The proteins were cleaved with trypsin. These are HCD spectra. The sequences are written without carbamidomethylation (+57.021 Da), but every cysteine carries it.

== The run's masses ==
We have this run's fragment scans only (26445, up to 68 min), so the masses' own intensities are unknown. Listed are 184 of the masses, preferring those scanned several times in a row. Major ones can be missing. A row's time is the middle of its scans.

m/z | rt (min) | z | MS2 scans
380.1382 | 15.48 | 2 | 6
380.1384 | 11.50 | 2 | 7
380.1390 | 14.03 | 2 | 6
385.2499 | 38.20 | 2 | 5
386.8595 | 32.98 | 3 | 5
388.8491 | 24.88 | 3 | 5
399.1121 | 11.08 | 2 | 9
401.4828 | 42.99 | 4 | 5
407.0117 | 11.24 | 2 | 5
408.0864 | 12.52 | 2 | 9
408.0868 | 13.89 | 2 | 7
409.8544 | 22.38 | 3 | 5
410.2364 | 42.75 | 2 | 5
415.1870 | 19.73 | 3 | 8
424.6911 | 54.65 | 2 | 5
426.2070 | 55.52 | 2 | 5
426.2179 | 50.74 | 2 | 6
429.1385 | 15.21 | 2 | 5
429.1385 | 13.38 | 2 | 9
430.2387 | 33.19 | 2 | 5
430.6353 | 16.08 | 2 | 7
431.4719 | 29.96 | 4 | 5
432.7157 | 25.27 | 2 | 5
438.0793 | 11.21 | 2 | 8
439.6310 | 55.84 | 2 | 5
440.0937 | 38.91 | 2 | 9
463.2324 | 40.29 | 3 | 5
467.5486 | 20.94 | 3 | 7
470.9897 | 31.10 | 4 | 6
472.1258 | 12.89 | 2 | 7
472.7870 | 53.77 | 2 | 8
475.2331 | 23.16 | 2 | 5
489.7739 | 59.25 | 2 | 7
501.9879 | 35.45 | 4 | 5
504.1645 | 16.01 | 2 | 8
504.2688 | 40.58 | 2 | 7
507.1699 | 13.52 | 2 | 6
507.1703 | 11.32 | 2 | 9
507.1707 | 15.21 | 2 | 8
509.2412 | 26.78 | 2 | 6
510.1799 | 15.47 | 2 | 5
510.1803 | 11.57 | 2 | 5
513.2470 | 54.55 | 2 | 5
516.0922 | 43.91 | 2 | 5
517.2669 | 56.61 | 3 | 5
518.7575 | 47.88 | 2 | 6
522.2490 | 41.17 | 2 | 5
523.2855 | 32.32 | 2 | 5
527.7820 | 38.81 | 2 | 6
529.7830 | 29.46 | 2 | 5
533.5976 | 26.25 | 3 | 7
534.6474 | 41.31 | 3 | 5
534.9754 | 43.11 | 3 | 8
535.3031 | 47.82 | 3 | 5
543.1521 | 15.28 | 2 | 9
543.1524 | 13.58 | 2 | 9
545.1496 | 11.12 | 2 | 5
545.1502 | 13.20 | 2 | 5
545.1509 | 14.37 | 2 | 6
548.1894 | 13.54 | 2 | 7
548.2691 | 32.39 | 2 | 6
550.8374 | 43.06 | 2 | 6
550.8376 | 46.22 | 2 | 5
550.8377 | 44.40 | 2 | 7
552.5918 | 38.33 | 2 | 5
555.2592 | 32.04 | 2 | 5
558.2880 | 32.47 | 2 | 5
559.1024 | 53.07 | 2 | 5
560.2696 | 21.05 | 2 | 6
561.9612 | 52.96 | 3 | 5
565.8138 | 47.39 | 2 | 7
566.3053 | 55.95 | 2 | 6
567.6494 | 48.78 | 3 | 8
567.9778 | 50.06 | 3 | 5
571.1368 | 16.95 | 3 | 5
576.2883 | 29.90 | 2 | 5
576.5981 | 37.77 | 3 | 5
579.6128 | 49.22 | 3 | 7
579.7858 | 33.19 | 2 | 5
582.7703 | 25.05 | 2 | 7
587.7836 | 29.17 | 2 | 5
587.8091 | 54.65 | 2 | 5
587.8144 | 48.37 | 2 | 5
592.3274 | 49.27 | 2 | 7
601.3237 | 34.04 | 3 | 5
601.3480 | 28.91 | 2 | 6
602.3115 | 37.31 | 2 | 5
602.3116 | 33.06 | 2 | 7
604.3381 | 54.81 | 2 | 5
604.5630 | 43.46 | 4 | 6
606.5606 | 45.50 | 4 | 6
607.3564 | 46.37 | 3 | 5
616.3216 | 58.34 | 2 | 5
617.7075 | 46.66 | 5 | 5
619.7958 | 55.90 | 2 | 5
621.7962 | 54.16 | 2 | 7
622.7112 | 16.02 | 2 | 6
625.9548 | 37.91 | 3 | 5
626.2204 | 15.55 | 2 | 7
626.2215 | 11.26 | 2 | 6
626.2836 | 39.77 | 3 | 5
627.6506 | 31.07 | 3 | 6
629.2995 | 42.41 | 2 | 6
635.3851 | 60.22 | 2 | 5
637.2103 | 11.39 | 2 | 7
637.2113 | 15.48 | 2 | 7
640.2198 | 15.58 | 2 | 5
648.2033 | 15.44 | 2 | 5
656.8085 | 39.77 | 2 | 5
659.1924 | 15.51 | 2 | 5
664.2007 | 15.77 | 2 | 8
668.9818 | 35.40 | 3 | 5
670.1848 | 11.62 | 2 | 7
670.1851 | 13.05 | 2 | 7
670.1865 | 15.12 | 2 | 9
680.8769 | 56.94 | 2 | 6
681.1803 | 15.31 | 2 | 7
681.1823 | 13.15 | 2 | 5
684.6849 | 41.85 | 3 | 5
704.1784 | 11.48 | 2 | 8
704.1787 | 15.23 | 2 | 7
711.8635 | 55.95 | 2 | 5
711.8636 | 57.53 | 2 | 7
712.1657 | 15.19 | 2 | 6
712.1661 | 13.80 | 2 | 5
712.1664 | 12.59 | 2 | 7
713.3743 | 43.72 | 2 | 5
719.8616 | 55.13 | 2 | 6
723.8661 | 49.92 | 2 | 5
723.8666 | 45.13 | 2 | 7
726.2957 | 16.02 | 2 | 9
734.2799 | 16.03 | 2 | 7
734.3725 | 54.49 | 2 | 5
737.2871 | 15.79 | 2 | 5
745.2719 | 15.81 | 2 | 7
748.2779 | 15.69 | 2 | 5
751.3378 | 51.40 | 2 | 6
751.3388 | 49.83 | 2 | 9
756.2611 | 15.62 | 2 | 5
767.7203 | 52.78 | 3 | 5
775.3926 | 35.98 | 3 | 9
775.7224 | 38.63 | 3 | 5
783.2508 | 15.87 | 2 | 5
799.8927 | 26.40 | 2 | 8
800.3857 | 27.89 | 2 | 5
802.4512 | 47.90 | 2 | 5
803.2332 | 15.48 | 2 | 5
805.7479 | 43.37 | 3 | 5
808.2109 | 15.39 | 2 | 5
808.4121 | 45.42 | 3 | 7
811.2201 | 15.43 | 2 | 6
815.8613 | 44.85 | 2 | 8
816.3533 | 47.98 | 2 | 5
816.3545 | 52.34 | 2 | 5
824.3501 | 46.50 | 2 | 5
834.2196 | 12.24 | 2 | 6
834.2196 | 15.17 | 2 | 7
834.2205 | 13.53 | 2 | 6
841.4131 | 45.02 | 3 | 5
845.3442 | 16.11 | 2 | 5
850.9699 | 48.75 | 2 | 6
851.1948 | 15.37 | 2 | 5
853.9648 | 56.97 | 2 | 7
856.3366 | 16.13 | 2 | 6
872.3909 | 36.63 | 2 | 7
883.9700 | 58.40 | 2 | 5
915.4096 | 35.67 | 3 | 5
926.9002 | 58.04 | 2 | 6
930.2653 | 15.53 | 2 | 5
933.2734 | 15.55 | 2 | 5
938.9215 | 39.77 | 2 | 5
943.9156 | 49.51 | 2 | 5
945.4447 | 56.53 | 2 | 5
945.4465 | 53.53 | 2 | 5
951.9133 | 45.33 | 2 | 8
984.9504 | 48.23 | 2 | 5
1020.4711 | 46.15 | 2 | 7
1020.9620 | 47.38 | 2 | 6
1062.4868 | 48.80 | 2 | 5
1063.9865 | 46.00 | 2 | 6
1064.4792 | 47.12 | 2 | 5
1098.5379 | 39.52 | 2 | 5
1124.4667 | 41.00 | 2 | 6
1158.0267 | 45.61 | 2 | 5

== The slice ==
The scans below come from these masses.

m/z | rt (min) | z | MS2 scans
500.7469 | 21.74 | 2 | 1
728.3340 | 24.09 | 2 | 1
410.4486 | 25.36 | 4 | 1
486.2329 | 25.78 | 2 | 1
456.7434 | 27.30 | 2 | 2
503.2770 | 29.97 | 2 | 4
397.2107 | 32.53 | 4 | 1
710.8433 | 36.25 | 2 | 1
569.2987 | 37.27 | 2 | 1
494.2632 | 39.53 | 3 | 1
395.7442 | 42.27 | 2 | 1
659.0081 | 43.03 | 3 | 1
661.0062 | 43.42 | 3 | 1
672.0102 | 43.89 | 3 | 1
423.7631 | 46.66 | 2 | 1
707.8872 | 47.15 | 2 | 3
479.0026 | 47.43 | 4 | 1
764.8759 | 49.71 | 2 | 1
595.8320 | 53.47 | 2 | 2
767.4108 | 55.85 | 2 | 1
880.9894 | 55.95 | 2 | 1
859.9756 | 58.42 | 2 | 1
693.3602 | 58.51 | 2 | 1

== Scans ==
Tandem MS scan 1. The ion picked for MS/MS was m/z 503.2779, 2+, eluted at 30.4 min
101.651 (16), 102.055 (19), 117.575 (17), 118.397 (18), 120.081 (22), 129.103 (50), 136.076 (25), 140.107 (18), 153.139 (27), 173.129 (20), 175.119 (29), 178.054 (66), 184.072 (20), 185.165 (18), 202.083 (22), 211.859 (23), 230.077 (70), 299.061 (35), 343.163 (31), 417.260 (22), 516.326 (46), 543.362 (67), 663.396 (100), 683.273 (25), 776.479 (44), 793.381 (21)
Potential peptides:
#1 NDLFVNRK (85%)
#2 something unlisted (15%)
Matched peaks:
101.651 16 ?
102.055 19 ?
117.575 17 ?
118.397 18 ?
120.081 22 imm F
129.103 50 y1-H2O
136.076 25 ?
140.107 18 ?
153.139 27 ?
173.129 20 ?
175.119 29 ?
178.054 66 ?
184.072 20 ?
185.165 18 ?
202.083 22 a2
211.859 23 ?
230.077 70 b2
299.061 35 ?
343.163 31 b3
417.260 22 y3
516.326 46 y4
543.362 67 ?
663.396 100 y5
683.273 25 ?
776.479 44 y6
793.381 21 ?

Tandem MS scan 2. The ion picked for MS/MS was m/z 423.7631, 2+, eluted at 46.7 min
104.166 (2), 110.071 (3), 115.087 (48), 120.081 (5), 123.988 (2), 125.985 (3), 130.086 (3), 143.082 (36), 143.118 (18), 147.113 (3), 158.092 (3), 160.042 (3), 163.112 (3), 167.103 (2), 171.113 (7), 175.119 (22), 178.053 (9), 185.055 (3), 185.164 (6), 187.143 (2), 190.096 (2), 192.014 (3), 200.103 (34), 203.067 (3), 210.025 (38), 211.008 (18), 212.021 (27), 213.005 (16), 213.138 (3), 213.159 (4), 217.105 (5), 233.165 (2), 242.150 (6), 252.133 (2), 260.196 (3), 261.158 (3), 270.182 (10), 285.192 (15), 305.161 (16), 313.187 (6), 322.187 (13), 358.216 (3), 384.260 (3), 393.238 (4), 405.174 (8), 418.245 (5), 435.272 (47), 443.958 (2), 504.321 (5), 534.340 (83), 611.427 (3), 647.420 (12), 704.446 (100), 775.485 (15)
Potential peptides:
#1 AAGLVIFR (99%)
Matched peaks:
104.166 2 ?
110.071 3 ?
115.087 48 a2
120.081 5 imm F
123.988 2 ?
125.985 3 ?
130.086 3 ?
143.082 36 b2
143.118 18 internal GL-CO
147.113 3 ?
158.092 3 y1-NH3
160.042 3 ?
163.112 3 ?
167.103 2 ?
171.113 7 internal GL
175.119 22 y1
178.053 9 ?
185.055 3 ?
185.164 6 internal LV-CO
187.143 2 ?
190.096 2 ?
192.014 3 ?
200.103 34 b3
203.067 3 ?
210.025 38 ?
211.008 18 ?
212.021 27 ?
213.005 16 ?
213.138 3 ?
213.159 4 internal LV
217.105 5 ?
233.165 2 internal IF-CO
242.150 6 internal AGL
252.133 2 ?
260.196 3 ?
261.158 3 internal IF
270.182 10 internal GLV
285.192 15 a4
305.161 16 y2-NH3
313.187 6 b4
322.187 13 y2
358.216 3 ?
384.260 3 ?
393.238 4 ?
405.174 8 ?
418.245 5 y3-NH3
435.272 47 y3
443.958 2 ?
504.321 5 ?
534.340 83 y4
611.427 3 ?
647.420 12 y5
704.446 100 y6
775.485 15 y7

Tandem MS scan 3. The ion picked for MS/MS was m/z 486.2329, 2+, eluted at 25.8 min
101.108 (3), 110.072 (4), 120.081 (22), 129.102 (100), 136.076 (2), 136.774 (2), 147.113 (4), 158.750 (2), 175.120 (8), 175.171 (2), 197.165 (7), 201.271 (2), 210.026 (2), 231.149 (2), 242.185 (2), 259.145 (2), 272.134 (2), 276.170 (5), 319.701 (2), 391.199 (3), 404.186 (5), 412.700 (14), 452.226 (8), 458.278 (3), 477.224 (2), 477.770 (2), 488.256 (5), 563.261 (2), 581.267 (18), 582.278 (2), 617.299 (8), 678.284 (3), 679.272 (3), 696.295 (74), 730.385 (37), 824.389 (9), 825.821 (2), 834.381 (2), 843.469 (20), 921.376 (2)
Potential peptides:
#1 FKDEYNR (98%)
Matched peaks:
101.108 3 imm K
110.072 4 ?
120.081 22 imm F
129.102 100 ?
136.076 2 imm Y
136.774 2 ?
147.113 4 ?
158.750 2 ?
175.120 8 y1
175.171 2 ?
197.165 7 ?
201.271 2 ?
210.026 2 ?
231.149 2 ?
242.185 2 ?
259.145 2 b2-NH3
272.134 2 y2-NH3
276.170 5 b2
319.701 2 ?
391.199 3 b3
404.186 5 y6-NH3++
412.700 14 y6++
452.226 8 y3
458.278 3 ?
477.224 2 parent-H2O++
477.770 2 ?
488.256 5 ?
563.261 2 y4-H2O
581.267 18 y4
582.278 2 ?
617.299 8 ?
678.284 3 y5-H2O
679.272 3 y5-NH3
696.295 74 y5
730.385 37 ?
824.389 9 y6
825.821 2 ?
834.381 2 ?
843.469 20 ?
921.376 2 ?
Probable co-eluting peptide: KILENAQR (2+, m/z 486.29): 242.185 (b2) | 488.256 (y4) | 617.299 (y5) | 730.385 (y6) | 843.469 (y7)

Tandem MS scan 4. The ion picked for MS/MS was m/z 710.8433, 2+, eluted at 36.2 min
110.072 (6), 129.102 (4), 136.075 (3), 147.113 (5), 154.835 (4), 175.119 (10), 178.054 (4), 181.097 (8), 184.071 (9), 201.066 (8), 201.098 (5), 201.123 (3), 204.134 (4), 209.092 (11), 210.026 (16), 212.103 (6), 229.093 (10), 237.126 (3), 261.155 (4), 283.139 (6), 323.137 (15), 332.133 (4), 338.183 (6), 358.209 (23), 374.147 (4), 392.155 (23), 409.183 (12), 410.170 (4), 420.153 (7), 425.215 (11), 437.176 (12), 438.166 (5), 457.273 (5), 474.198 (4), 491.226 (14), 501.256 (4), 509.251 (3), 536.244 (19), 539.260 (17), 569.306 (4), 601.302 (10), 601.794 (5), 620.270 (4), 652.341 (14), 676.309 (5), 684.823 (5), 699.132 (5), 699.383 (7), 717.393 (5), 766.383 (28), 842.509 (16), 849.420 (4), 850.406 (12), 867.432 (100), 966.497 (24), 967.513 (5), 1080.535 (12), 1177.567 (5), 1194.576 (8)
Potential peptides:
#1 EPNNVTNLNSYR (99%)
Matched peaks:
110.072 6 ?
129.102 4 ?
136.075 3 imm Y
147.113 5 ?
154.835 4 ?
175.119 10 y1
178.054 4 ?
181.097 8 ?
184.071 9 ?
201.066 8 ?
201.098 5 internal NN-CO
201.123 3 internal VT
204.134 4 ?
209.092 11 b2-H2O
210.026 16 ?
212.103 6 internal PN
229.093 10 internal NN
237.126 3 ?
261.155 4 ?
283.139 6 ?
323.137 15 b3-H2O
332.133 4 ?
338.183 6 y2
358.209 23 ?
374.147 4 ?
392.155 23 ?
409.183 12 ?
410.170 4 ?
420.153 7 ?
425.215 11 y3
437.176 12 b4-H2O
438.166 5 b4-NH3
457.273 5 ?
474.198 4 ?
491.226 14 ?
501.256 4 ?
509.251 3 ?
536.244 19 b5-H2O
539.260 17 y4
569.306 4 ?
601.302 10 ?
601.794 5 ?
620.270 4 ?
652.341 14 y5
676.309 5 ?
684.823 5 ?
699.132 5 ?
699.383 7 ?
717.393 5 ?
766.383 28 y6
842.509 16 ?
849.420 4 y7-H2O
850.406 12 y7-NH3
867.432 100 y7
966.497 24 y8
967.513 5 ?
1080.535 12 y9
1177.567 5 y10-NH3
1194.576 8 y10

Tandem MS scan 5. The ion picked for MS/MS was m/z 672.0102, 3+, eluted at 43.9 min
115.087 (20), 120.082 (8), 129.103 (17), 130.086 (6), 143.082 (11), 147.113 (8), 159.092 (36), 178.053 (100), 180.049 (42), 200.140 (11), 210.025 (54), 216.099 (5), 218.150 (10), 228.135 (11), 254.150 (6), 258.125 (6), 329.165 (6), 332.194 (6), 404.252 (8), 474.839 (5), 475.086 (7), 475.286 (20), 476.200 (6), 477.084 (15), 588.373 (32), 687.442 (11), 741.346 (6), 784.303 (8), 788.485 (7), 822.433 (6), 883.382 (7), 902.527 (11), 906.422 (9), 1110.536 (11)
Potential peptides:
#1 AAWM(ox)ADHGVRN(deam)TVLASVAK (90%)
Matched peaks:
115.087 20 a2
120.082 8 ?
129.103 17 y1-H2O
130.086 6 y1-NH3
143.082 11 b2
147.113 8 y1
159.092 36 imm W
178.053 100 ?
180.049 42 ?
200.140 11 y2-H2O
210.025 54 ?
216.099 5 ?
218.150 10 y2
228.135 11 ?
254.150 6 ?
258.125 6 ?
329.165 6 b3
332.194 6 ?
404.252 8 y4
474.839 5 ?
475.086 7 ?
475.286 20 y5
476.200 6 b4
477.084 15 ?
588.373 32 y6
687.442 11 y7
741.346 6 ?
784.303 8 ?
788.485 7 y8
822.433 6 ?
883.382 7 ?
902.527 11 ?
906.422 9 ?
1110.536 11 ?

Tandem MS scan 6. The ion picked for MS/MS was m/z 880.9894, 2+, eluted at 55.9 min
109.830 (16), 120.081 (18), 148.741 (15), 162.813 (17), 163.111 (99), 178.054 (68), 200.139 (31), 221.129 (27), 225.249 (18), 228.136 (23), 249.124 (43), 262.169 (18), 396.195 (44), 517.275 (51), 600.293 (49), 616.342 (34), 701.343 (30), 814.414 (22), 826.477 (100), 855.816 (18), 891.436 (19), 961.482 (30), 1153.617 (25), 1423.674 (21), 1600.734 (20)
Potential peptides:
#1 TFFLVNNVPLVNQQK (90%)
Matched peaks:
109.830 16 ?
120.081 18 imm F
148.741 15 ?
162.813 17 ?
163.111 99 ?
178.054 68 ?
200.139 31 ?
221.129 27 a2
225.249 18 ?
228.136 23 ?
249.124 43 b2
262.169 18 ?
396.195 44 b3
517.275 51 y4
600.293 49 ?
616.342 34 y5
701.343 30 ?
814.414 22 ?
826.477 100 y7
855.816 18 ?
891.436 19 ?
961.482 30 ?
1153.617 25 ?
1423.674 21 ?
1600.734 20 ?

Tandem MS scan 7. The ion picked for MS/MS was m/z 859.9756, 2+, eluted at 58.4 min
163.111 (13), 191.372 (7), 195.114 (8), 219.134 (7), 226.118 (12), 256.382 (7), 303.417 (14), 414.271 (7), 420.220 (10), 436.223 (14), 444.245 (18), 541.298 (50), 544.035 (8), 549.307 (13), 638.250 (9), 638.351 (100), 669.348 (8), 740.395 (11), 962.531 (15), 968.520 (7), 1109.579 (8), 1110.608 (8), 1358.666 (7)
Potential peptides:
#1 LDAGGLAAARALPPPQSL as its M+1 isotope (85%)
#2 something unlisted (15%)
Matched peaks:
163.111 13 ?
191.372 7 ?
195.114 8 internal PP
219.134 7 y2
226.118 12 internal PQ
256.382 7 ?
303.417 14 ?
414.271 7 ?
420.220 10 ?
436.223 14 ?
444.245 18 y4
541.298 50 y5
544.035 8 ?
549.307 13 ?
638.250 9 ?
638.351 100 y6
669.348 8 ?
740.395 11 b9
962.531 15 ?
968.520 7 ?
1109.579 8 ?
1110.608 8 ?
1358.666 7 ?

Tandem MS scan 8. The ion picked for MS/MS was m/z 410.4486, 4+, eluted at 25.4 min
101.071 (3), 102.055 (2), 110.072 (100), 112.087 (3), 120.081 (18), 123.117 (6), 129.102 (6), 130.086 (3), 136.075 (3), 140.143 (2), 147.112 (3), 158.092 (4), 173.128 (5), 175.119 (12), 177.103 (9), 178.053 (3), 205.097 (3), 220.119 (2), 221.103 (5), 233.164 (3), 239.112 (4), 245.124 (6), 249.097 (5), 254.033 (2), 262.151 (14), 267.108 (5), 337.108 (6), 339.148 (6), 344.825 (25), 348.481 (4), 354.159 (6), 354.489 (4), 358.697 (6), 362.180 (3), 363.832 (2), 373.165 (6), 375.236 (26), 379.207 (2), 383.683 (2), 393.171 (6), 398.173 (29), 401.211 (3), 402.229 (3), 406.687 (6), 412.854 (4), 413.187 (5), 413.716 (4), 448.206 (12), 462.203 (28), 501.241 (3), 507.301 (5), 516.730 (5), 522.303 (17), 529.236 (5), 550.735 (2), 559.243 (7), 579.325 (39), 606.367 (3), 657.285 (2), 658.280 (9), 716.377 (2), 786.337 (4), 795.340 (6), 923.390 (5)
Potential peptides:
#1 HEERQDQHGFISR (99%)
Matched peaks:
101.071 3 imm Q
102.055 2 imm E
110.072 100 imm H
112.087 3 imm R-NH3
120.081 18 imm F
123.117 6 ?
129.102 6 ?
130.086 3 ?
136.075 3 ?
140.143 2 ?
147.112 3 ?
158.092 4 y1-NH3
173.128 5 ?
175.119 12 y1
177.103 9 internal GF-CO
178.053 3 ?
205.097 3 internal GF
220.119 2 ?
221.103 5 ?
233.164 3 ?
239.112 4 a2
245.124 6 y2-NH3
249.097 5 b2-H2O
254.033 2 ?
262.151 14 y2
267.108 5 b2
337.108 6 ?
339.148 6 ?
344.825 25 ?
348.481 4 ?
354.159 6 b8+++
354.489 4 ?
358.697 6 y6++
362.180 3 ?
363.832 2 ?
373.165 6 b9+++
375.236 26 y3
379.207 2 ?
383.683 2 ?
393.171 6 ?
398.173 29 b6++
401.211 3 ?
402.229 3 ?
406.687 6 ?
412.854 4 ?
413.187 5 ?
413.716 4 y7-H2O++
448.206 12 ?
462.203 28 b7++
501.241 3 y12+++
507.301 5 ?
516.730 5 ?
522.303 17 y4
529.236 5 internal ERQD
550.735 2 b9-NH3++
559.243 7 b9++
579.325 39 y5
606.367 3 ?
657.285 2 ?
658.280 9 ?
716.377 2 y6
786.337 4 ?
795.340 6 b6
923.390 5 b7

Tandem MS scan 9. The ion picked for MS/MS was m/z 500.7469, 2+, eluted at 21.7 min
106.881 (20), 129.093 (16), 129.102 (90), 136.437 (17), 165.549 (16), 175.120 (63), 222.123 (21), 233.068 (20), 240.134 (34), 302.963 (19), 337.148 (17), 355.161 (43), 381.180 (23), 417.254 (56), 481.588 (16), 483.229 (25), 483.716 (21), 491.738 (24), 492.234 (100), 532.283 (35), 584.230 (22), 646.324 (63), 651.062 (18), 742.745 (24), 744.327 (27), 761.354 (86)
Potential peptides:
#1 (pyro)-QKDNDNKR (90%)
Matched peaks:
106.881 20 ?
129.093 16 ?
129.102 90 ?
136.437 17 ?
165.549 16 ?
175.120 63 y1
222.123 21 b2-H2O
233.068 20 ?
240.134 34 b2
302.963 19 ?
337.148 17 b3-H2O
355.161 43 b3
381.180 23 y6++
417.254 56 y3
481.588 16 ?
483.229 25 ?
483.716 21 ?
491.738 24 parent-H2O++
492.234 100 parent-NH3++
532.283 35 y4
584.230 22 b5
646.324 63 y5
651.062 18 ?
742.745 24 ?
744.327 27 y6-NH3
761.354 86 y6

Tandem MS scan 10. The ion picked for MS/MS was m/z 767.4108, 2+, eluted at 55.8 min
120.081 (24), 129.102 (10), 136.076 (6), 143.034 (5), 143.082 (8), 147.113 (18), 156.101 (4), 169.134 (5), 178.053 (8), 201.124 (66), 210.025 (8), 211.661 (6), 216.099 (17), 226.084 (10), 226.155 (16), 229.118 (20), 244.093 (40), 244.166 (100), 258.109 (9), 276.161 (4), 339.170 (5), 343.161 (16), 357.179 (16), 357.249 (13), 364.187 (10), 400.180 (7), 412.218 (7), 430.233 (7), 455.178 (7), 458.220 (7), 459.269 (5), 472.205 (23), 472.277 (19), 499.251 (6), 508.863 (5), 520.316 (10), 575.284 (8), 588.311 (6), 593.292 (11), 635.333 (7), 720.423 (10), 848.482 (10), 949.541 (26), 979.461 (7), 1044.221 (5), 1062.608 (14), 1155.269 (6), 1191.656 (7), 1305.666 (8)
Potential peptides:
#1 DINELTQSIYIPK (99%)
Matched peaks:
120.081 24 ?
129.102 10 y1-H2O
136.076 6 imm Y
143.034 5 ?
143.082 8 ?
147.113 18 y1
156.101 4 ?
169.134 5 ?
178.053 8 ?
201.124 66 a2
210.025 8 ?
211.661 6 ?
216.099 17 internal QS
226.084 10 internal NE-H2O
226.155 16 y2-H2O
229.118 20 b2
244.093 40 internal NE
244.166 100 y2
258.109 9 ?
276.161 4 ?
339.170 5 ?
343.161 16 b3
357.179 16 internal INE
357.249 13 y3
364.187 10 internal SIY
400.180 7 ?
412.218 7 ?
430.233 7 internal LTQS
455.178 7 b4-NH3
458.220 7 ?
459.269 5 ?
472.205 23 b4
472.277 19 ?
499.251 6 ?
508.863 5 ?
520.316 10 y4
575.284 8 ?
588.311 6 ?
593.292 11 ?
635.333 7 ?
720.423 10 y6
848.482 10 y7
949.541 26 y8
979.461 7 ?
1044.221 5 ?
1062.608 14 y9
1155.269 6 ?
1191.656 7 y10
1305.666 8 ?

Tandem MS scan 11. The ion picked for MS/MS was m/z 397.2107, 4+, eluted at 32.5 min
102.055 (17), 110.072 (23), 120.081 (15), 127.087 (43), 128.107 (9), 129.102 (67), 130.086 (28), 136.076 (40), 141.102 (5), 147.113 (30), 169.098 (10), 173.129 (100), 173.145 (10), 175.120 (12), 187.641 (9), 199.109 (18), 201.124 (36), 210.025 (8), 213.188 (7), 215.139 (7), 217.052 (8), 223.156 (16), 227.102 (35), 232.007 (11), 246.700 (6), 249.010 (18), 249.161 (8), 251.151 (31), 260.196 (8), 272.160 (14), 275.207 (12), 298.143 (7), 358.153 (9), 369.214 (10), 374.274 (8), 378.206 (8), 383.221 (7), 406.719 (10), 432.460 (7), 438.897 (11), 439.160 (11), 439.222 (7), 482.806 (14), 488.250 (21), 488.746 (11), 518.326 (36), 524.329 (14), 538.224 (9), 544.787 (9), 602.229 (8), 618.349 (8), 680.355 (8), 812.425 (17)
Potential peptides:
#1 SLAPEIYGHEDVKK (95%)
Matched peaks:
102.055 17 imm E
110.072 23 imm H
120.081 15 ?
127.087 43 ?
128.107 9 ?
129.102 67 y1-H2O
130.086 28 y1-NH3
136.076 40 imm Y
141.102 5 internal AP-CO
147.113 30 y1
169.098 10 internal AP
173.129 100 a2
173.145 10 ?
175.120 12 ?
187.641 9 y3++
199.109 18 internal PE-CO
201.124 36 b2
210.025 8 ?
213.188 7 ?
215.139 7 ?
217.052 8 ?
223.156 16 ?
227.102 35 internal PE
232.007 11 ?
246.700 6 ?
249.010 18 ?
249.161 8 ?
251.151 31 ?
260.196 8 ?
272.160 14 b3
275.207 12 y2
298.143 7 ?
358.153 9 internal YGH
369.214 10 b4
374.274 8 y3
378.206 8 y6++
383.221 7 ?
406.719 10 y7++
432.460 7 ?
438.897 11 y11+++
439.160 11 internal GHED
439.222 7 ?
482.806 14 ?
488.250 21 y8++
488.746 11 ?
518.326 36 ?
524.329 14 ?
538.224 9 ?
544.787 9 y9++
602.229 8 ?
618.349 8 y5
680.355 8 ?
812.425 17 y7

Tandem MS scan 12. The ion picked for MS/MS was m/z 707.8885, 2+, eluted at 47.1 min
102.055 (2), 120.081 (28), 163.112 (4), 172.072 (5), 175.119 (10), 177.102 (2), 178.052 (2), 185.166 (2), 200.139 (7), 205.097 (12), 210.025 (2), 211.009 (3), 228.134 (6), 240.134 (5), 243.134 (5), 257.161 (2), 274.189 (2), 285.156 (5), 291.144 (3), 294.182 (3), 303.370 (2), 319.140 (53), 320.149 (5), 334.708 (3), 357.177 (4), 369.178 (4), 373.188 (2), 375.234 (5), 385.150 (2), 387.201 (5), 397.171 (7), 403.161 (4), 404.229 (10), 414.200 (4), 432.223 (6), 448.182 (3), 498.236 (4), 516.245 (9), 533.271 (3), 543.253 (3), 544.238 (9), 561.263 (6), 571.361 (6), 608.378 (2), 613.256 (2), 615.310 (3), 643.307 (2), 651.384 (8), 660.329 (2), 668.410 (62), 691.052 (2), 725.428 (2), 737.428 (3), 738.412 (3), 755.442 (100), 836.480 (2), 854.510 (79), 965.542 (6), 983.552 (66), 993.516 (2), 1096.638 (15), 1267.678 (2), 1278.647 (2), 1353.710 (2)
Potential peptides:
#1 FGNLEVSPPVTVR (99%)
Matched peaks:
102.055 2 imm E
120.081 28 imm F
163.112 4 ?
172.072 5 internal GN
175.119 10 y1
177.102 2 a2
178.052 2 ?
185.166 2 ?
200.139 7 internal NL-CO
205.097 12 b2
210.025 2 ?
211.009 3 ?
228.134 6 internal NL
240.134 5 ?
243.134 5 internal LE
257.161 2 y2-NH3
274.189 2 y2
285.156 5 internal GNL
291.144 3 a3
294.182 3 internal PPV
303.370 2 ?
319.140 53 b3
320.149 5 ?
334.708 3 y6++
357.177 4 internal NLE
369.178 4 ?
373.188 2 ?
375.234 5 y3
385.150 2 ?
387.201 5 ?
397.171 7 ?
403.161 4 ?
404.229 10 a4
414.200 4 internal GNLE
432.223 6 b4
448.182 3 ?
498.236 4 ?
516.245 9 ?
533.271 3 a5
543.253 3 b5-H2O
544.238 9 b5-NH3
561.263 6 b5
571.361 6 y5
608.378 2 ?
613.256 2 ?
615.310 3 ?
643.307 2 b6-NH3
651.384 8 y6-NH3
660.329 2 b6
668.410 62 y6
691.052 2 ?
725.428 2 ?
737.428 3 y7-H2O
738.412 3 y7-NH3
755.442 100 y7
836.480 2 ?
854.510 79 y8
965.542 6 y9-H2O
983.552 66 y9
993.516 2 ?
1096.638 15 y10
1267.678 2 ?
1278.647 2 ?
1353.710 2 ?

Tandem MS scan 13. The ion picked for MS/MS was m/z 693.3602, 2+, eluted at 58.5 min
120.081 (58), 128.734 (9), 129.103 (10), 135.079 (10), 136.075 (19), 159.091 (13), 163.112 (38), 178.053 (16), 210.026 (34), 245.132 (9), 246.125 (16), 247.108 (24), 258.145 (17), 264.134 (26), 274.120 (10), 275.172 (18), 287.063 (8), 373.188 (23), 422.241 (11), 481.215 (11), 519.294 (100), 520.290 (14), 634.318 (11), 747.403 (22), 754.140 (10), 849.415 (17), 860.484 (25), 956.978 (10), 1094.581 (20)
Potential peptides:
#1 QYSFILDPFQK (99%)
Matched peaks:
120.081 58 imm F
128.734 9 ?
129.103 10 y1-H2O
135.079 10 ?
136.075 19 imm Y
159.091 13 ?
163.112 38 ?
178.053 16 ?
210.026 34 ?
245.132 9 ?
246.125 16 ?
247.108 24 ?
258.145 17 y2-NH3
264.134 26 a2
274.120 10 b2-H2O
275.172 18 y2
287.063 8 ?
373.188 23 internal PFQ
422.241 11 y3
481.215 11 ?
519.294 100 y4
520.290 14 ?
634.318 11 y5
747.403 22 y6
754.140 10 ?
849.415 17 b7-H2O
860.484 25 y7
956.978 10 ?
1094.581 20 y9

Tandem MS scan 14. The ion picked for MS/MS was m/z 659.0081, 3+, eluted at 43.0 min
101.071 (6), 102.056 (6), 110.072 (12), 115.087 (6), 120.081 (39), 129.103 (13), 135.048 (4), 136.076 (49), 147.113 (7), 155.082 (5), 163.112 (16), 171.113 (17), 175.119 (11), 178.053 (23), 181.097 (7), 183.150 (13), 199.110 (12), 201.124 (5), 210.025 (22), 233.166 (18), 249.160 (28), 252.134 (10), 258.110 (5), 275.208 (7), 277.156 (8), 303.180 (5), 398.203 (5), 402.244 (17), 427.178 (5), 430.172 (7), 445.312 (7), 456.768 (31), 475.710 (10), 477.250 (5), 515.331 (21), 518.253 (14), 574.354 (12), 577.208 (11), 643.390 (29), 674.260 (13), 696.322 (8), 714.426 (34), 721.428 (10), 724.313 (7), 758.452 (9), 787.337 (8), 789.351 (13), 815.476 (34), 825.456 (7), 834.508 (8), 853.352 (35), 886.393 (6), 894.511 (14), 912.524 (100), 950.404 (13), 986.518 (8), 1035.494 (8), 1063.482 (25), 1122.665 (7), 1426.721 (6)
Potential peptides:
#1 YLM(ox)YHEPIPTAQLVQR (99%)
Matched peaks:
101.071 6 imm Q
102.056 6 imm E
110.072 12 imm H
115.087 6 ?
120.081 39 ?
129.103 13 ?
135.048 4 ?
136.076 49 imm Y
147.113 7 ?
155.082 5 ?
163.112 16 ?
171.113 17 internal PT-CO
175.119 11 y1
178.053 23 ?
181.097 7 internal PT-H2O
183.150 13 ?
199.110 12 internal PT
201.124 5 ?
210.025 22 ?
233.166 18 ?
249.160 28 a2
252.134 10 ?
258.110 5 ?
275.208 7 ?
277.156 8 b2
303.180 5 y2
398.203 5 internal PTAQ
402.244 17 y3
427.178 5 b6++
430.172 7 internal YHE
445.312 7 ?
456.768 31 y8++
475.710 10 b7++
477.250 5 internal HEPI
515.331 21 y4
518.253 14 ?
574.354 12 ?
577.208 11 internal M(ox)YHE
643.390 29 y5
674.260 13 ?
696.322 8 a5
714.426 34 y6
721.428 10 ?
724.313 7 b5
758.452 9 ?
787.337 8 ?
789.351 13 ?
815.476 34 y7
825.456 7 ?
834.508 8 ?
853.352 35 b6
886.393 6 ?
894.511 14 y8-H2O
912.524 100 y8
950.404 13 b7
986.518 8 ?
1035.494 8 a8
1063.482 25 b8
1122.665 7 y10
1426.721 6 ?

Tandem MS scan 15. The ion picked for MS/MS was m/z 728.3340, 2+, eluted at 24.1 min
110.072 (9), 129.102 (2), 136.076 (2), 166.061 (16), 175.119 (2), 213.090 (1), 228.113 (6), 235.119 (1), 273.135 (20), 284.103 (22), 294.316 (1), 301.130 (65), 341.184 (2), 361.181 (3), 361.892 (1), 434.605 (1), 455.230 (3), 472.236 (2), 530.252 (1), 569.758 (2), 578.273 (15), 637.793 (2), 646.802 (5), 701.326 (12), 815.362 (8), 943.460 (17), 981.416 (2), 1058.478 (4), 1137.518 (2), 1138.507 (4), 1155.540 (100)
Potential peptides:
#1 YHPDKNPNEGER (99%)
Matched peaks:
110.072 9 imm H
129.102 2 ?
136.076 2 imm Y
166.061 16 ?
175.119 2 y1
213.090 1 ?
228.113 6 ?
235.119 1 internal HP
273.135 20 a2
284.103 22 ?
294.316 1 ?
301.130 65 b2
341.184 2 internal PDK
361.181 3 y3
361.892 1 ?
434.605 1 ?
455.230 3 ?
472.236 2 y8++
530.252 1 ?
569.758 2 y10-NH3++
578.273 15 y10++
637.793 2 y11-H2O++
646.802 5 y11++
701.326 12 y6
815.362 8 y7
943.460 17 y8
981.416 2 ?
1058.478 4 y9
1137.518 2 ?
1138.507 4 y10-NH3
1155.540 100 y10

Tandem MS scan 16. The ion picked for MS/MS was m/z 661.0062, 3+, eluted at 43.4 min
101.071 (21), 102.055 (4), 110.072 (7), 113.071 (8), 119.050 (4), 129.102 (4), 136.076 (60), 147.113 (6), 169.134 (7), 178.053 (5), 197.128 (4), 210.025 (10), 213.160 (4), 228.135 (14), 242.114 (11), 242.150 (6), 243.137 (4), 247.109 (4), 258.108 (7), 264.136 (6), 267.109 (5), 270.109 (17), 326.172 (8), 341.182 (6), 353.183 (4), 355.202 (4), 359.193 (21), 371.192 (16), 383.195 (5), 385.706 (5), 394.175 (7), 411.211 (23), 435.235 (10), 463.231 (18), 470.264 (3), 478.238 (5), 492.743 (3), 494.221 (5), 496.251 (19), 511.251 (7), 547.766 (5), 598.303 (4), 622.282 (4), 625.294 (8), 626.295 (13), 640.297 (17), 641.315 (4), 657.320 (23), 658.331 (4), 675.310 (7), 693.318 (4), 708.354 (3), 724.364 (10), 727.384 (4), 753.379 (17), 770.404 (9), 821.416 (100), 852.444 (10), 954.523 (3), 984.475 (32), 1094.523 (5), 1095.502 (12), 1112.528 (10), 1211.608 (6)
Potential peptides:
#1 R(cit)ELQELVQYPVEHPDK (98%)
Matched peaks:
101.071 21 imm Q
102.055 4 imm E
110.072 7 imm H
113.071 8 ?
119.050 4 ?
129.102 4 y1-H2O
136.076 60 imm Y
147.113 6 y1
169.134 7 internal PV-CO
178.053 5 ?
197.128 4 internal PV
210.025 10 ?
213.160 4 internal LV
228.135 14 internal VQ
242.114 11 ?
242.150 6 internal LQ
243.137 4 ?
247.109 4 ?
258.108 7 internal QE
264.136 6 ?
267.109 5 internal EH
270.109 17 b2-NH3
326.172 8 internal PVE
341.182 6 y3-H2O
353.183 4 internal ELQ-H2O
355.202 4 ?
359.193 21 y3
371.192 16 internal ELQ
383.195 5 b3-NH3
385.706 5 b6++
394.175 7 ?
411.211 23 y7++
435.235 10 b7++
463.231 18 internal PVEH
470.264 3 internal QELV
478.238 5 y4-H2O
492.743 3 y8++
494.221 5 ?
496.251 19 y4
511.251 7 b4-NH3
547.766 5 y9-H2O++
598.303 4 ?
622.282 4 ?
625.294 8 y5
626.295 13 ?
640.297 17 b5-NH3
641.315 4 ?
657.320 23 b5
658.331 4 ?
675.310 7 internal PVEHPD
693.318 4 ?
708.354 3 ?
724.364 10 y6
727.384 4 ?
753.379 17 b6-NH3
770.404 9 b6
821.416 100 y7
852.444 10 b7-NH3
954.523 3 ?
984.475 32 y8
1094.523 5 y9-H2O
1095.502 12 y9-NH3
1112.528 10 y9
1211.608 6 y10

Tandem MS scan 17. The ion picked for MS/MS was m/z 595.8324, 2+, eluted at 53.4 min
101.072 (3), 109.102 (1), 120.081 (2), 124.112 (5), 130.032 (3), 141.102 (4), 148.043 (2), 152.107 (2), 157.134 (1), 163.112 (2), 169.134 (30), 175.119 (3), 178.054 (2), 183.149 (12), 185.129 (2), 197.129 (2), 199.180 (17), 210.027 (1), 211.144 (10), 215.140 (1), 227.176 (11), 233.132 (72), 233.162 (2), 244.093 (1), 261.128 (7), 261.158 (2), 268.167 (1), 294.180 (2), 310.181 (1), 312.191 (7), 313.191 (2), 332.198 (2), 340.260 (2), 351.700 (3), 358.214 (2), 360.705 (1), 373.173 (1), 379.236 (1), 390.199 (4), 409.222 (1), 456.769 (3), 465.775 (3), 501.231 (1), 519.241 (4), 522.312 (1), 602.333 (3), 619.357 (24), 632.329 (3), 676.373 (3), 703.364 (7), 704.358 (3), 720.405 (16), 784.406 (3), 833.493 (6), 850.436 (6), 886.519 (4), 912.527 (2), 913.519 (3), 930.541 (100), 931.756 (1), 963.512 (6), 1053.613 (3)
Potential peptides:
#1 M(ox)IPLTPLFSR (99%)
Matched peaks:
101.072 3 ?
109.102 1 ?
120.081 2 imm F
124.112 5 ?
130.032 3 ?
141.102 4 ?
148.043 2 ?
152.107 2 ?
157.134 1 ?
163.112 2 ?
169.134 30 ?
175.119 3 y1
178.054 2 ?
183.149 12 internal IP-CO
185.129 2 ?
197.129 2 b2-CH4SO
199.180 17 ?
210.027 1 ?
211.144 10 internal IP
215.140 1 internal LT
227.176 11 ?
233.132 72 a2
233.162 2 ?
244.093 1 ?
261.128 7 b2
261.158 2 internal LF
268.167 1 ?
294.180 2 b3-CH4SO
310.181 1 y5++
312.191 7 internal PLT
313.191 2 ?
332.198 2 ?
340.260 2 ?
351.700 3 y6-H2O++
358.214 2 internal PLF
360.705 1 y6++
373.173 1 ?
379.236 1 ?
390.199 4 ?
409.222 1 y3
456.769 3 y8-H2O++
465.775 3 y8++
501.231 1 ?
519.241 4 ?
522.312 1 ?
602.333 3 y5-NH3
619.357 24 y5
632.329 3 ?
676.373 3 ?
703.364 7 ?
704.358 3 ?
720.405 16 y6
784.406 3 ?
833.493 6 y7
850.436 6 ?
886.519 4 ?
912.527 2 y8-H2O
913.519 3 y8-NH3
930.541 100 y8
931.756 1 ?
963.512 6 ?
1053.613 3 ?

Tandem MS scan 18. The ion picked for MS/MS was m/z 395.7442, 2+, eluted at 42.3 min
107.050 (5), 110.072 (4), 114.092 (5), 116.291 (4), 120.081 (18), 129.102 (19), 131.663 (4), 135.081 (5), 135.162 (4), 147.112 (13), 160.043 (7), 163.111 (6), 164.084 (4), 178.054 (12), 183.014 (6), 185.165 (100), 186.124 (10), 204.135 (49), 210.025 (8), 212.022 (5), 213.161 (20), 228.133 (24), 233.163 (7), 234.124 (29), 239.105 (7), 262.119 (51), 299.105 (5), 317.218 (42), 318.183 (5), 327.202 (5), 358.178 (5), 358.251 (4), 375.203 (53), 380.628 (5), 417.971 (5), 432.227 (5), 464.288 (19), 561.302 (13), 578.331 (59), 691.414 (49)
Potential peptides:
#1 VLNFIGK (98%)
Matched peaks:
107.050 5 ?
110.072 4 ?
114.092 5 ?
116.291 4 ?
120.081 18 imm F
129.102 19 y1-H2O
131.663 4 ?
135.081 5 ?
135.162 4 ?
147.112 13 y1
160.043 7 ?
163.111 6 ?
164.084 4 ?
178.054 12 ?
183.014 6 ?
185.165 100 a2
186.124 10 y2-H2O
204.135 49 y2
210.025 8 ?
212.022 5 ?
213.161 20 b2
228.133 24 internal LN
233.163 7 ?
234.124 29 internal NF-CO
239.105 7 ?
262.119 51 internal NF
299.105 5 ?
317.218 42 y3
318.183 5 internal FIG
327.202 5 b3
358.178 5 ?
358.251 4 ?
375.203 53 internal LNF
380.628 5 ?
417.971 5 ?
432.227 5 internal NFIG
464.288 19 y4
561.302 13 y5-NH3
578.331 59 y5
691.414 49 y6

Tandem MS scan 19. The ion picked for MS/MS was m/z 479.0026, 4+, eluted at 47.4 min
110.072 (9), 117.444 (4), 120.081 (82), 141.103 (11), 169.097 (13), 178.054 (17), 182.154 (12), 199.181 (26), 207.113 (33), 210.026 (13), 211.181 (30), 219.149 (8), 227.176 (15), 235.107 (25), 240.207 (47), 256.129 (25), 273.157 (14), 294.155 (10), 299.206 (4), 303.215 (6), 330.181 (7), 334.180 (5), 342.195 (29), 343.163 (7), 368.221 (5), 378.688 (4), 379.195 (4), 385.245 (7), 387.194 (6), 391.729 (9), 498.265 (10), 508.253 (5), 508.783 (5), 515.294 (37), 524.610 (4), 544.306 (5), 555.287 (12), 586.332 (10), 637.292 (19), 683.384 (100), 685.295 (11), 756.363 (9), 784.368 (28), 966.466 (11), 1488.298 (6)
Potential peptides:
#1 VGHVDEFLSFVPAPDRK (99%)
Matched peaks:
110.072 9 imm H
117.444 4 ?
120.081 82 imm F
141.103 11 internal PA-CO
169.097 13 internal PA
178.054 17 ?
182.154 12 ?
199.181 26 ?
207.113 33 internal SF-CO
210.026 13 ?
211.181 30 ?
219.149 8 ?
227.176 15 ?
235.107 25 internal SF
240.207 47 ?
256.129 25 ?
273.157 14 ?
294.155 10 b3
299.206 4 ?
303.215 6 y2
330.181 7 ?
334.180 5 ?
342.195 29 y6++
343.163 7 ?
368.221 5 ?
378.688 4 ?
379.195 4 ?
385.245 7 ?
387.194 6 ?
391.729 9 y7++
498.265 10 y4-NH3
508.253 5 b5
508.783 5 y9++
515.294 37 y4
524.610 4 ?
544.306 5 ?
555.287 12 ?
586.332 10 y5
637.292 19 b6
683.384 100 y6
685.295 11 ?
756.363 9 a7
784.368 28 b7
966.466 11 b9-H2O
1488.298 6 ?

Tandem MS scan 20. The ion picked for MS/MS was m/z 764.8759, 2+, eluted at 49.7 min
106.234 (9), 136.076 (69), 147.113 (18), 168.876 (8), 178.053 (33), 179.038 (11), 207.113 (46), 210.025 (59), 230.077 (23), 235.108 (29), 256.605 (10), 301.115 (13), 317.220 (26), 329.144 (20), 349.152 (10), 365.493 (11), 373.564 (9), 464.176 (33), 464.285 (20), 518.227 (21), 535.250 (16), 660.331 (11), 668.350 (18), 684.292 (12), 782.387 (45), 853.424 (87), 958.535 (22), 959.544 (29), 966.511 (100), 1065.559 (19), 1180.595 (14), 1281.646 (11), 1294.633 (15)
Potential peptides:
#1 YANDVIASCAFGLK (99%)
Matched peaks:
106.234 9 ?
136.076 69 imm Y
147.113 18 y1
168.876 8 ?
178.053 33 ?
179.038 11 ?
207.113 46 a2
210.025 59 ?
230.077 23 internal ND
235.108 29 b2
256.605 10 ?
301.115 13 internal AND
317.220 26 y3
329.144 20 internal NDV
349.152 10 b3
365.493 11 ?
373.564 9 ?
464.176 33 b4
464.285 20 y4
518.227 21 ?
535.250 16 ?
660.331 11 ?
668.350 18 ?
684.292 12 ?
782.387 45 y7
853.424 87 y8
958.535 22 ?
959.544 29 ?
966.511 100 y9
1065.559 19 y10
1180.595 14 y11
1281.646 11 ?
1294.633 15 y12

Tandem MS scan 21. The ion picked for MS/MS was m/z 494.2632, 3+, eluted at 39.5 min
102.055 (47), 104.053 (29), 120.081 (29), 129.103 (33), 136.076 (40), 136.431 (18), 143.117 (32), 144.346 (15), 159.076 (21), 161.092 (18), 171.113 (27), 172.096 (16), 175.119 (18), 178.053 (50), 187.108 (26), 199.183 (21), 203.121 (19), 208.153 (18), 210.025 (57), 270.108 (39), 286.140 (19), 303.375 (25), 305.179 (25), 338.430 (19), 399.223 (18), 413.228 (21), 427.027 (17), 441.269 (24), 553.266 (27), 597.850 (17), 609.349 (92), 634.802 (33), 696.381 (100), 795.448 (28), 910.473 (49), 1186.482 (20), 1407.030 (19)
Potential peptides:
#1 ASELGLDVSPVHTR (99%)
Matched peaks:
102.055 47 imm E
104.053 29 ?
120.081 29 ?
129.103 33 ?
136.076 40 ?
136.431 18 ?
143.117 32 ?
144.346 15 ?
159.076 21 b2
161.092 18 ?
171.113 27 ?
172.096 16 ?
175.119 18 y1
178.053 50 ?
187.108 26 ?
199.183 21 ?
203.121 19 ?
208.153 18 ?
210.025 57 ?
270.108 39 b3-H2O
286.140 19 internal GLD
303.375 25 ?
305.179 25 y5++
338.430 19 ?
399.223 18 internal LGLD
413.228 21 y3
427.027 17 ?
441.269 24 ?
553.266 27 ?
597.850 17 ?
609.349 92 y5
634.802 33 ?
696.381 100 y6
795.448 28 y7
910.473 49 y8
1186.482 20 ?
1407.030 19 ?

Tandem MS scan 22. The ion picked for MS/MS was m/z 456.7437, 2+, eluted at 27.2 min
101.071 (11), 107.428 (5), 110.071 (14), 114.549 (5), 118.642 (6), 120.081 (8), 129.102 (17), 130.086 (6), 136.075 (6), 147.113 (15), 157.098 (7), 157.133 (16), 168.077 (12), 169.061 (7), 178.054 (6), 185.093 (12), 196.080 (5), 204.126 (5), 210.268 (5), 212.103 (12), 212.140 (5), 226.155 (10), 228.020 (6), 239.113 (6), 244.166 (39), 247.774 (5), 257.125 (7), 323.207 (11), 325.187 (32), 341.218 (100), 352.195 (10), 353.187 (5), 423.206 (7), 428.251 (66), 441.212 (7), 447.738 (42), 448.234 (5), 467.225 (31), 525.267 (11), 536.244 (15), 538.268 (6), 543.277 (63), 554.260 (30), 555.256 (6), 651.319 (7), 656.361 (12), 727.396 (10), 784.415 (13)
Potential peptides:
#1 QGAIDSPPK (99%)
Matched peaks:
101.071 11 a1
107.428 5 ?
110.071 14 ?
114.549 5 ?
118.642 6 ?
120.081 8 ?
129.102 17 y1-H2O
130.086 6 y1-NH3
136.075 6 ?
147.113 15 y1
157.098 7 internal SP-CO
157.133 16 ?
168.077 12 b2-H2O
169.061 7 b2-NH3
178.054 6 ?
185.093 12 internal SP
196.080 5 ?
204.126 5 ?
210.268 5 ?
212.103 12 ?
212.140 5 ?
226.155 10 y2-H2O
228.020 6 ?
239.113 6 b3-H2O
244.166 39 y2
247.774 5 ?
257.125 7 b3
323.207 11 y3-H2O
325.187 32 ?
341.218 100 y3
352.195 10 b4-H2O
353.187 5 ?
423.206 7 ?
428.251 66 y4
441.212 7 ?
447.738 42 parent-H2O++
448.234 5 parent-NH3++
467.225 31 b5-H2O
525.267 11 y5-H2O
536.244 15 ?
538.268 6 ?
543.277 63 y5
554.260 30 b6-H2O
555.256 6 ?
651.319 7 ?
656.361 12 y6
727.396 10 y7
784.415 13 y8

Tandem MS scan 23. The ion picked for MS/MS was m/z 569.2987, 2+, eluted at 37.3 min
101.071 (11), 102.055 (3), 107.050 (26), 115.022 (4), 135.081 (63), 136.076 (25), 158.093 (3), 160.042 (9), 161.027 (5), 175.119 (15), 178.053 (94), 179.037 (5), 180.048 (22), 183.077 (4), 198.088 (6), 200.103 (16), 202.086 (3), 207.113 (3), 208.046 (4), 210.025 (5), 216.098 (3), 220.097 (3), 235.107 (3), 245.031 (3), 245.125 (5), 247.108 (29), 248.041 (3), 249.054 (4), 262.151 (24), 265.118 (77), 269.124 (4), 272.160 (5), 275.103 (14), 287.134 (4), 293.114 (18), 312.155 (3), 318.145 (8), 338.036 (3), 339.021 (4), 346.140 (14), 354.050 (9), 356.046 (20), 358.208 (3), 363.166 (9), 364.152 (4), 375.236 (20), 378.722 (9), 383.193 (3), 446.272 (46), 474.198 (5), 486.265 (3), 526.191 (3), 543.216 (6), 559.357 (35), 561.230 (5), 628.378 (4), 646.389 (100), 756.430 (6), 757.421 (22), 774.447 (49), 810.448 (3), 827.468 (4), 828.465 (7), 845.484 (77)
Potential peptides:
#1 EYAQSLAISR (99%)
Matched peaks:
101.071 11 imm Q
102.055 3 a1
107.050 26 ?
115.022 4 ?
135.081 63 ?
136.076 25 imm Y
158.093 3 y1-NH3
160.042 9 ?
161.027 5 ?
175.119 15 y1
178.053 94 ?
179.037 5 ?
180.048 22 ?
183.077 4 ?
198.088 6 internal QS-H2O
200.103 16 internal AQ
202.086 3 ?
207.113 3 internal YA-CO
208.046 4 ?
210.025 5 ?
216.098 3 internal QS
220.097 3 ?
235.107 3 internal YA
245.031 3 ?
245.125 5 y2-NH3
247.108 29 ?
248.041 3 ?
249.054 4 ?
262.151 24 y2
265.118 77 a2
269.124 4 internal AQS-H2O
272.160 5 internal SLA
275.103 14 b2-H2O
287.134 4 internal AQS
293.114 18 b2
312.155 3 ?
318.145 8 ?
338.036 3 ?
339.021 4 ?
346.140 14 b3-H2O
354.050 9 ?
356.046 20 ?
358.208 3 y3-NH3
363.166 9 internal YAQ
364.152 4 b3
375.236 20 y3
378.722 9 y7-H2O++
383.193 3 ?
446.272 46 y4
474.198 5 b4-H2O
486.265 3 ?
526.191 3 ?
543.216 6 ?
559.357 35 y5
561.230 5 b5-H2O
628.378 4 y6-H2O
646.389 100 y6
756.430 6 y7-H2O
757.421 22 y7-NH3
774.447 49 y7
810.448 3 ?
827.468 4 y8-H2O
828.465 7 y8-NH3
845.484 77 y8

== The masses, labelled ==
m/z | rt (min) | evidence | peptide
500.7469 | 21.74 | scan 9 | (pyro)-QKDNDNKR
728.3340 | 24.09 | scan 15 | YHPDKNPNEGER
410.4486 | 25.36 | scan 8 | HEERQDQHGFISR
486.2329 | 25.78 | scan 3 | FKDEYNR
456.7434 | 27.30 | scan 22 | QGAIDSPPK
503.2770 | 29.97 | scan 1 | NDLFVNRK
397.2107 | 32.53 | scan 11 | SLAPEIYGHEDVKK
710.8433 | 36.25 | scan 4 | EPNNVTNLNSYR
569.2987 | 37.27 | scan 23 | EYAQSLAISR
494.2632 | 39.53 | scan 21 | ASELGLDVSPVHTR
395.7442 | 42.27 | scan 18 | VLNFIGK
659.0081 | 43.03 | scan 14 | YLM(ox)YHEPIPTAQLVQR
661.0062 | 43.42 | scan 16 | R(cit)ELQELVQYPVEHPDK
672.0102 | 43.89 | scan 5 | AAWM(ox)ADHGVRN(deam)TVLASVAK
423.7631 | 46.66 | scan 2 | AAGLVIFR
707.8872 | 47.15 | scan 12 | FGNLEVSPPVTVR
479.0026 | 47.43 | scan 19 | VGHVDEFLSFVPAPDRK
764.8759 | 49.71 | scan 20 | YANDVIASCAFGLK
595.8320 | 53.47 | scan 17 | M(ox)IPLTPLFSR
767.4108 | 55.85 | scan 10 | DINELTQSIYIPK
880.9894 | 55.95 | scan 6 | TFFLVNNVPLVNQQK
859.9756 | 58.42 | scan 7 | LDAGGLAAARALPPPQSL as its M+1 isotope
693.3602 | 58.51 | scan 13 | QYSFILDPFQK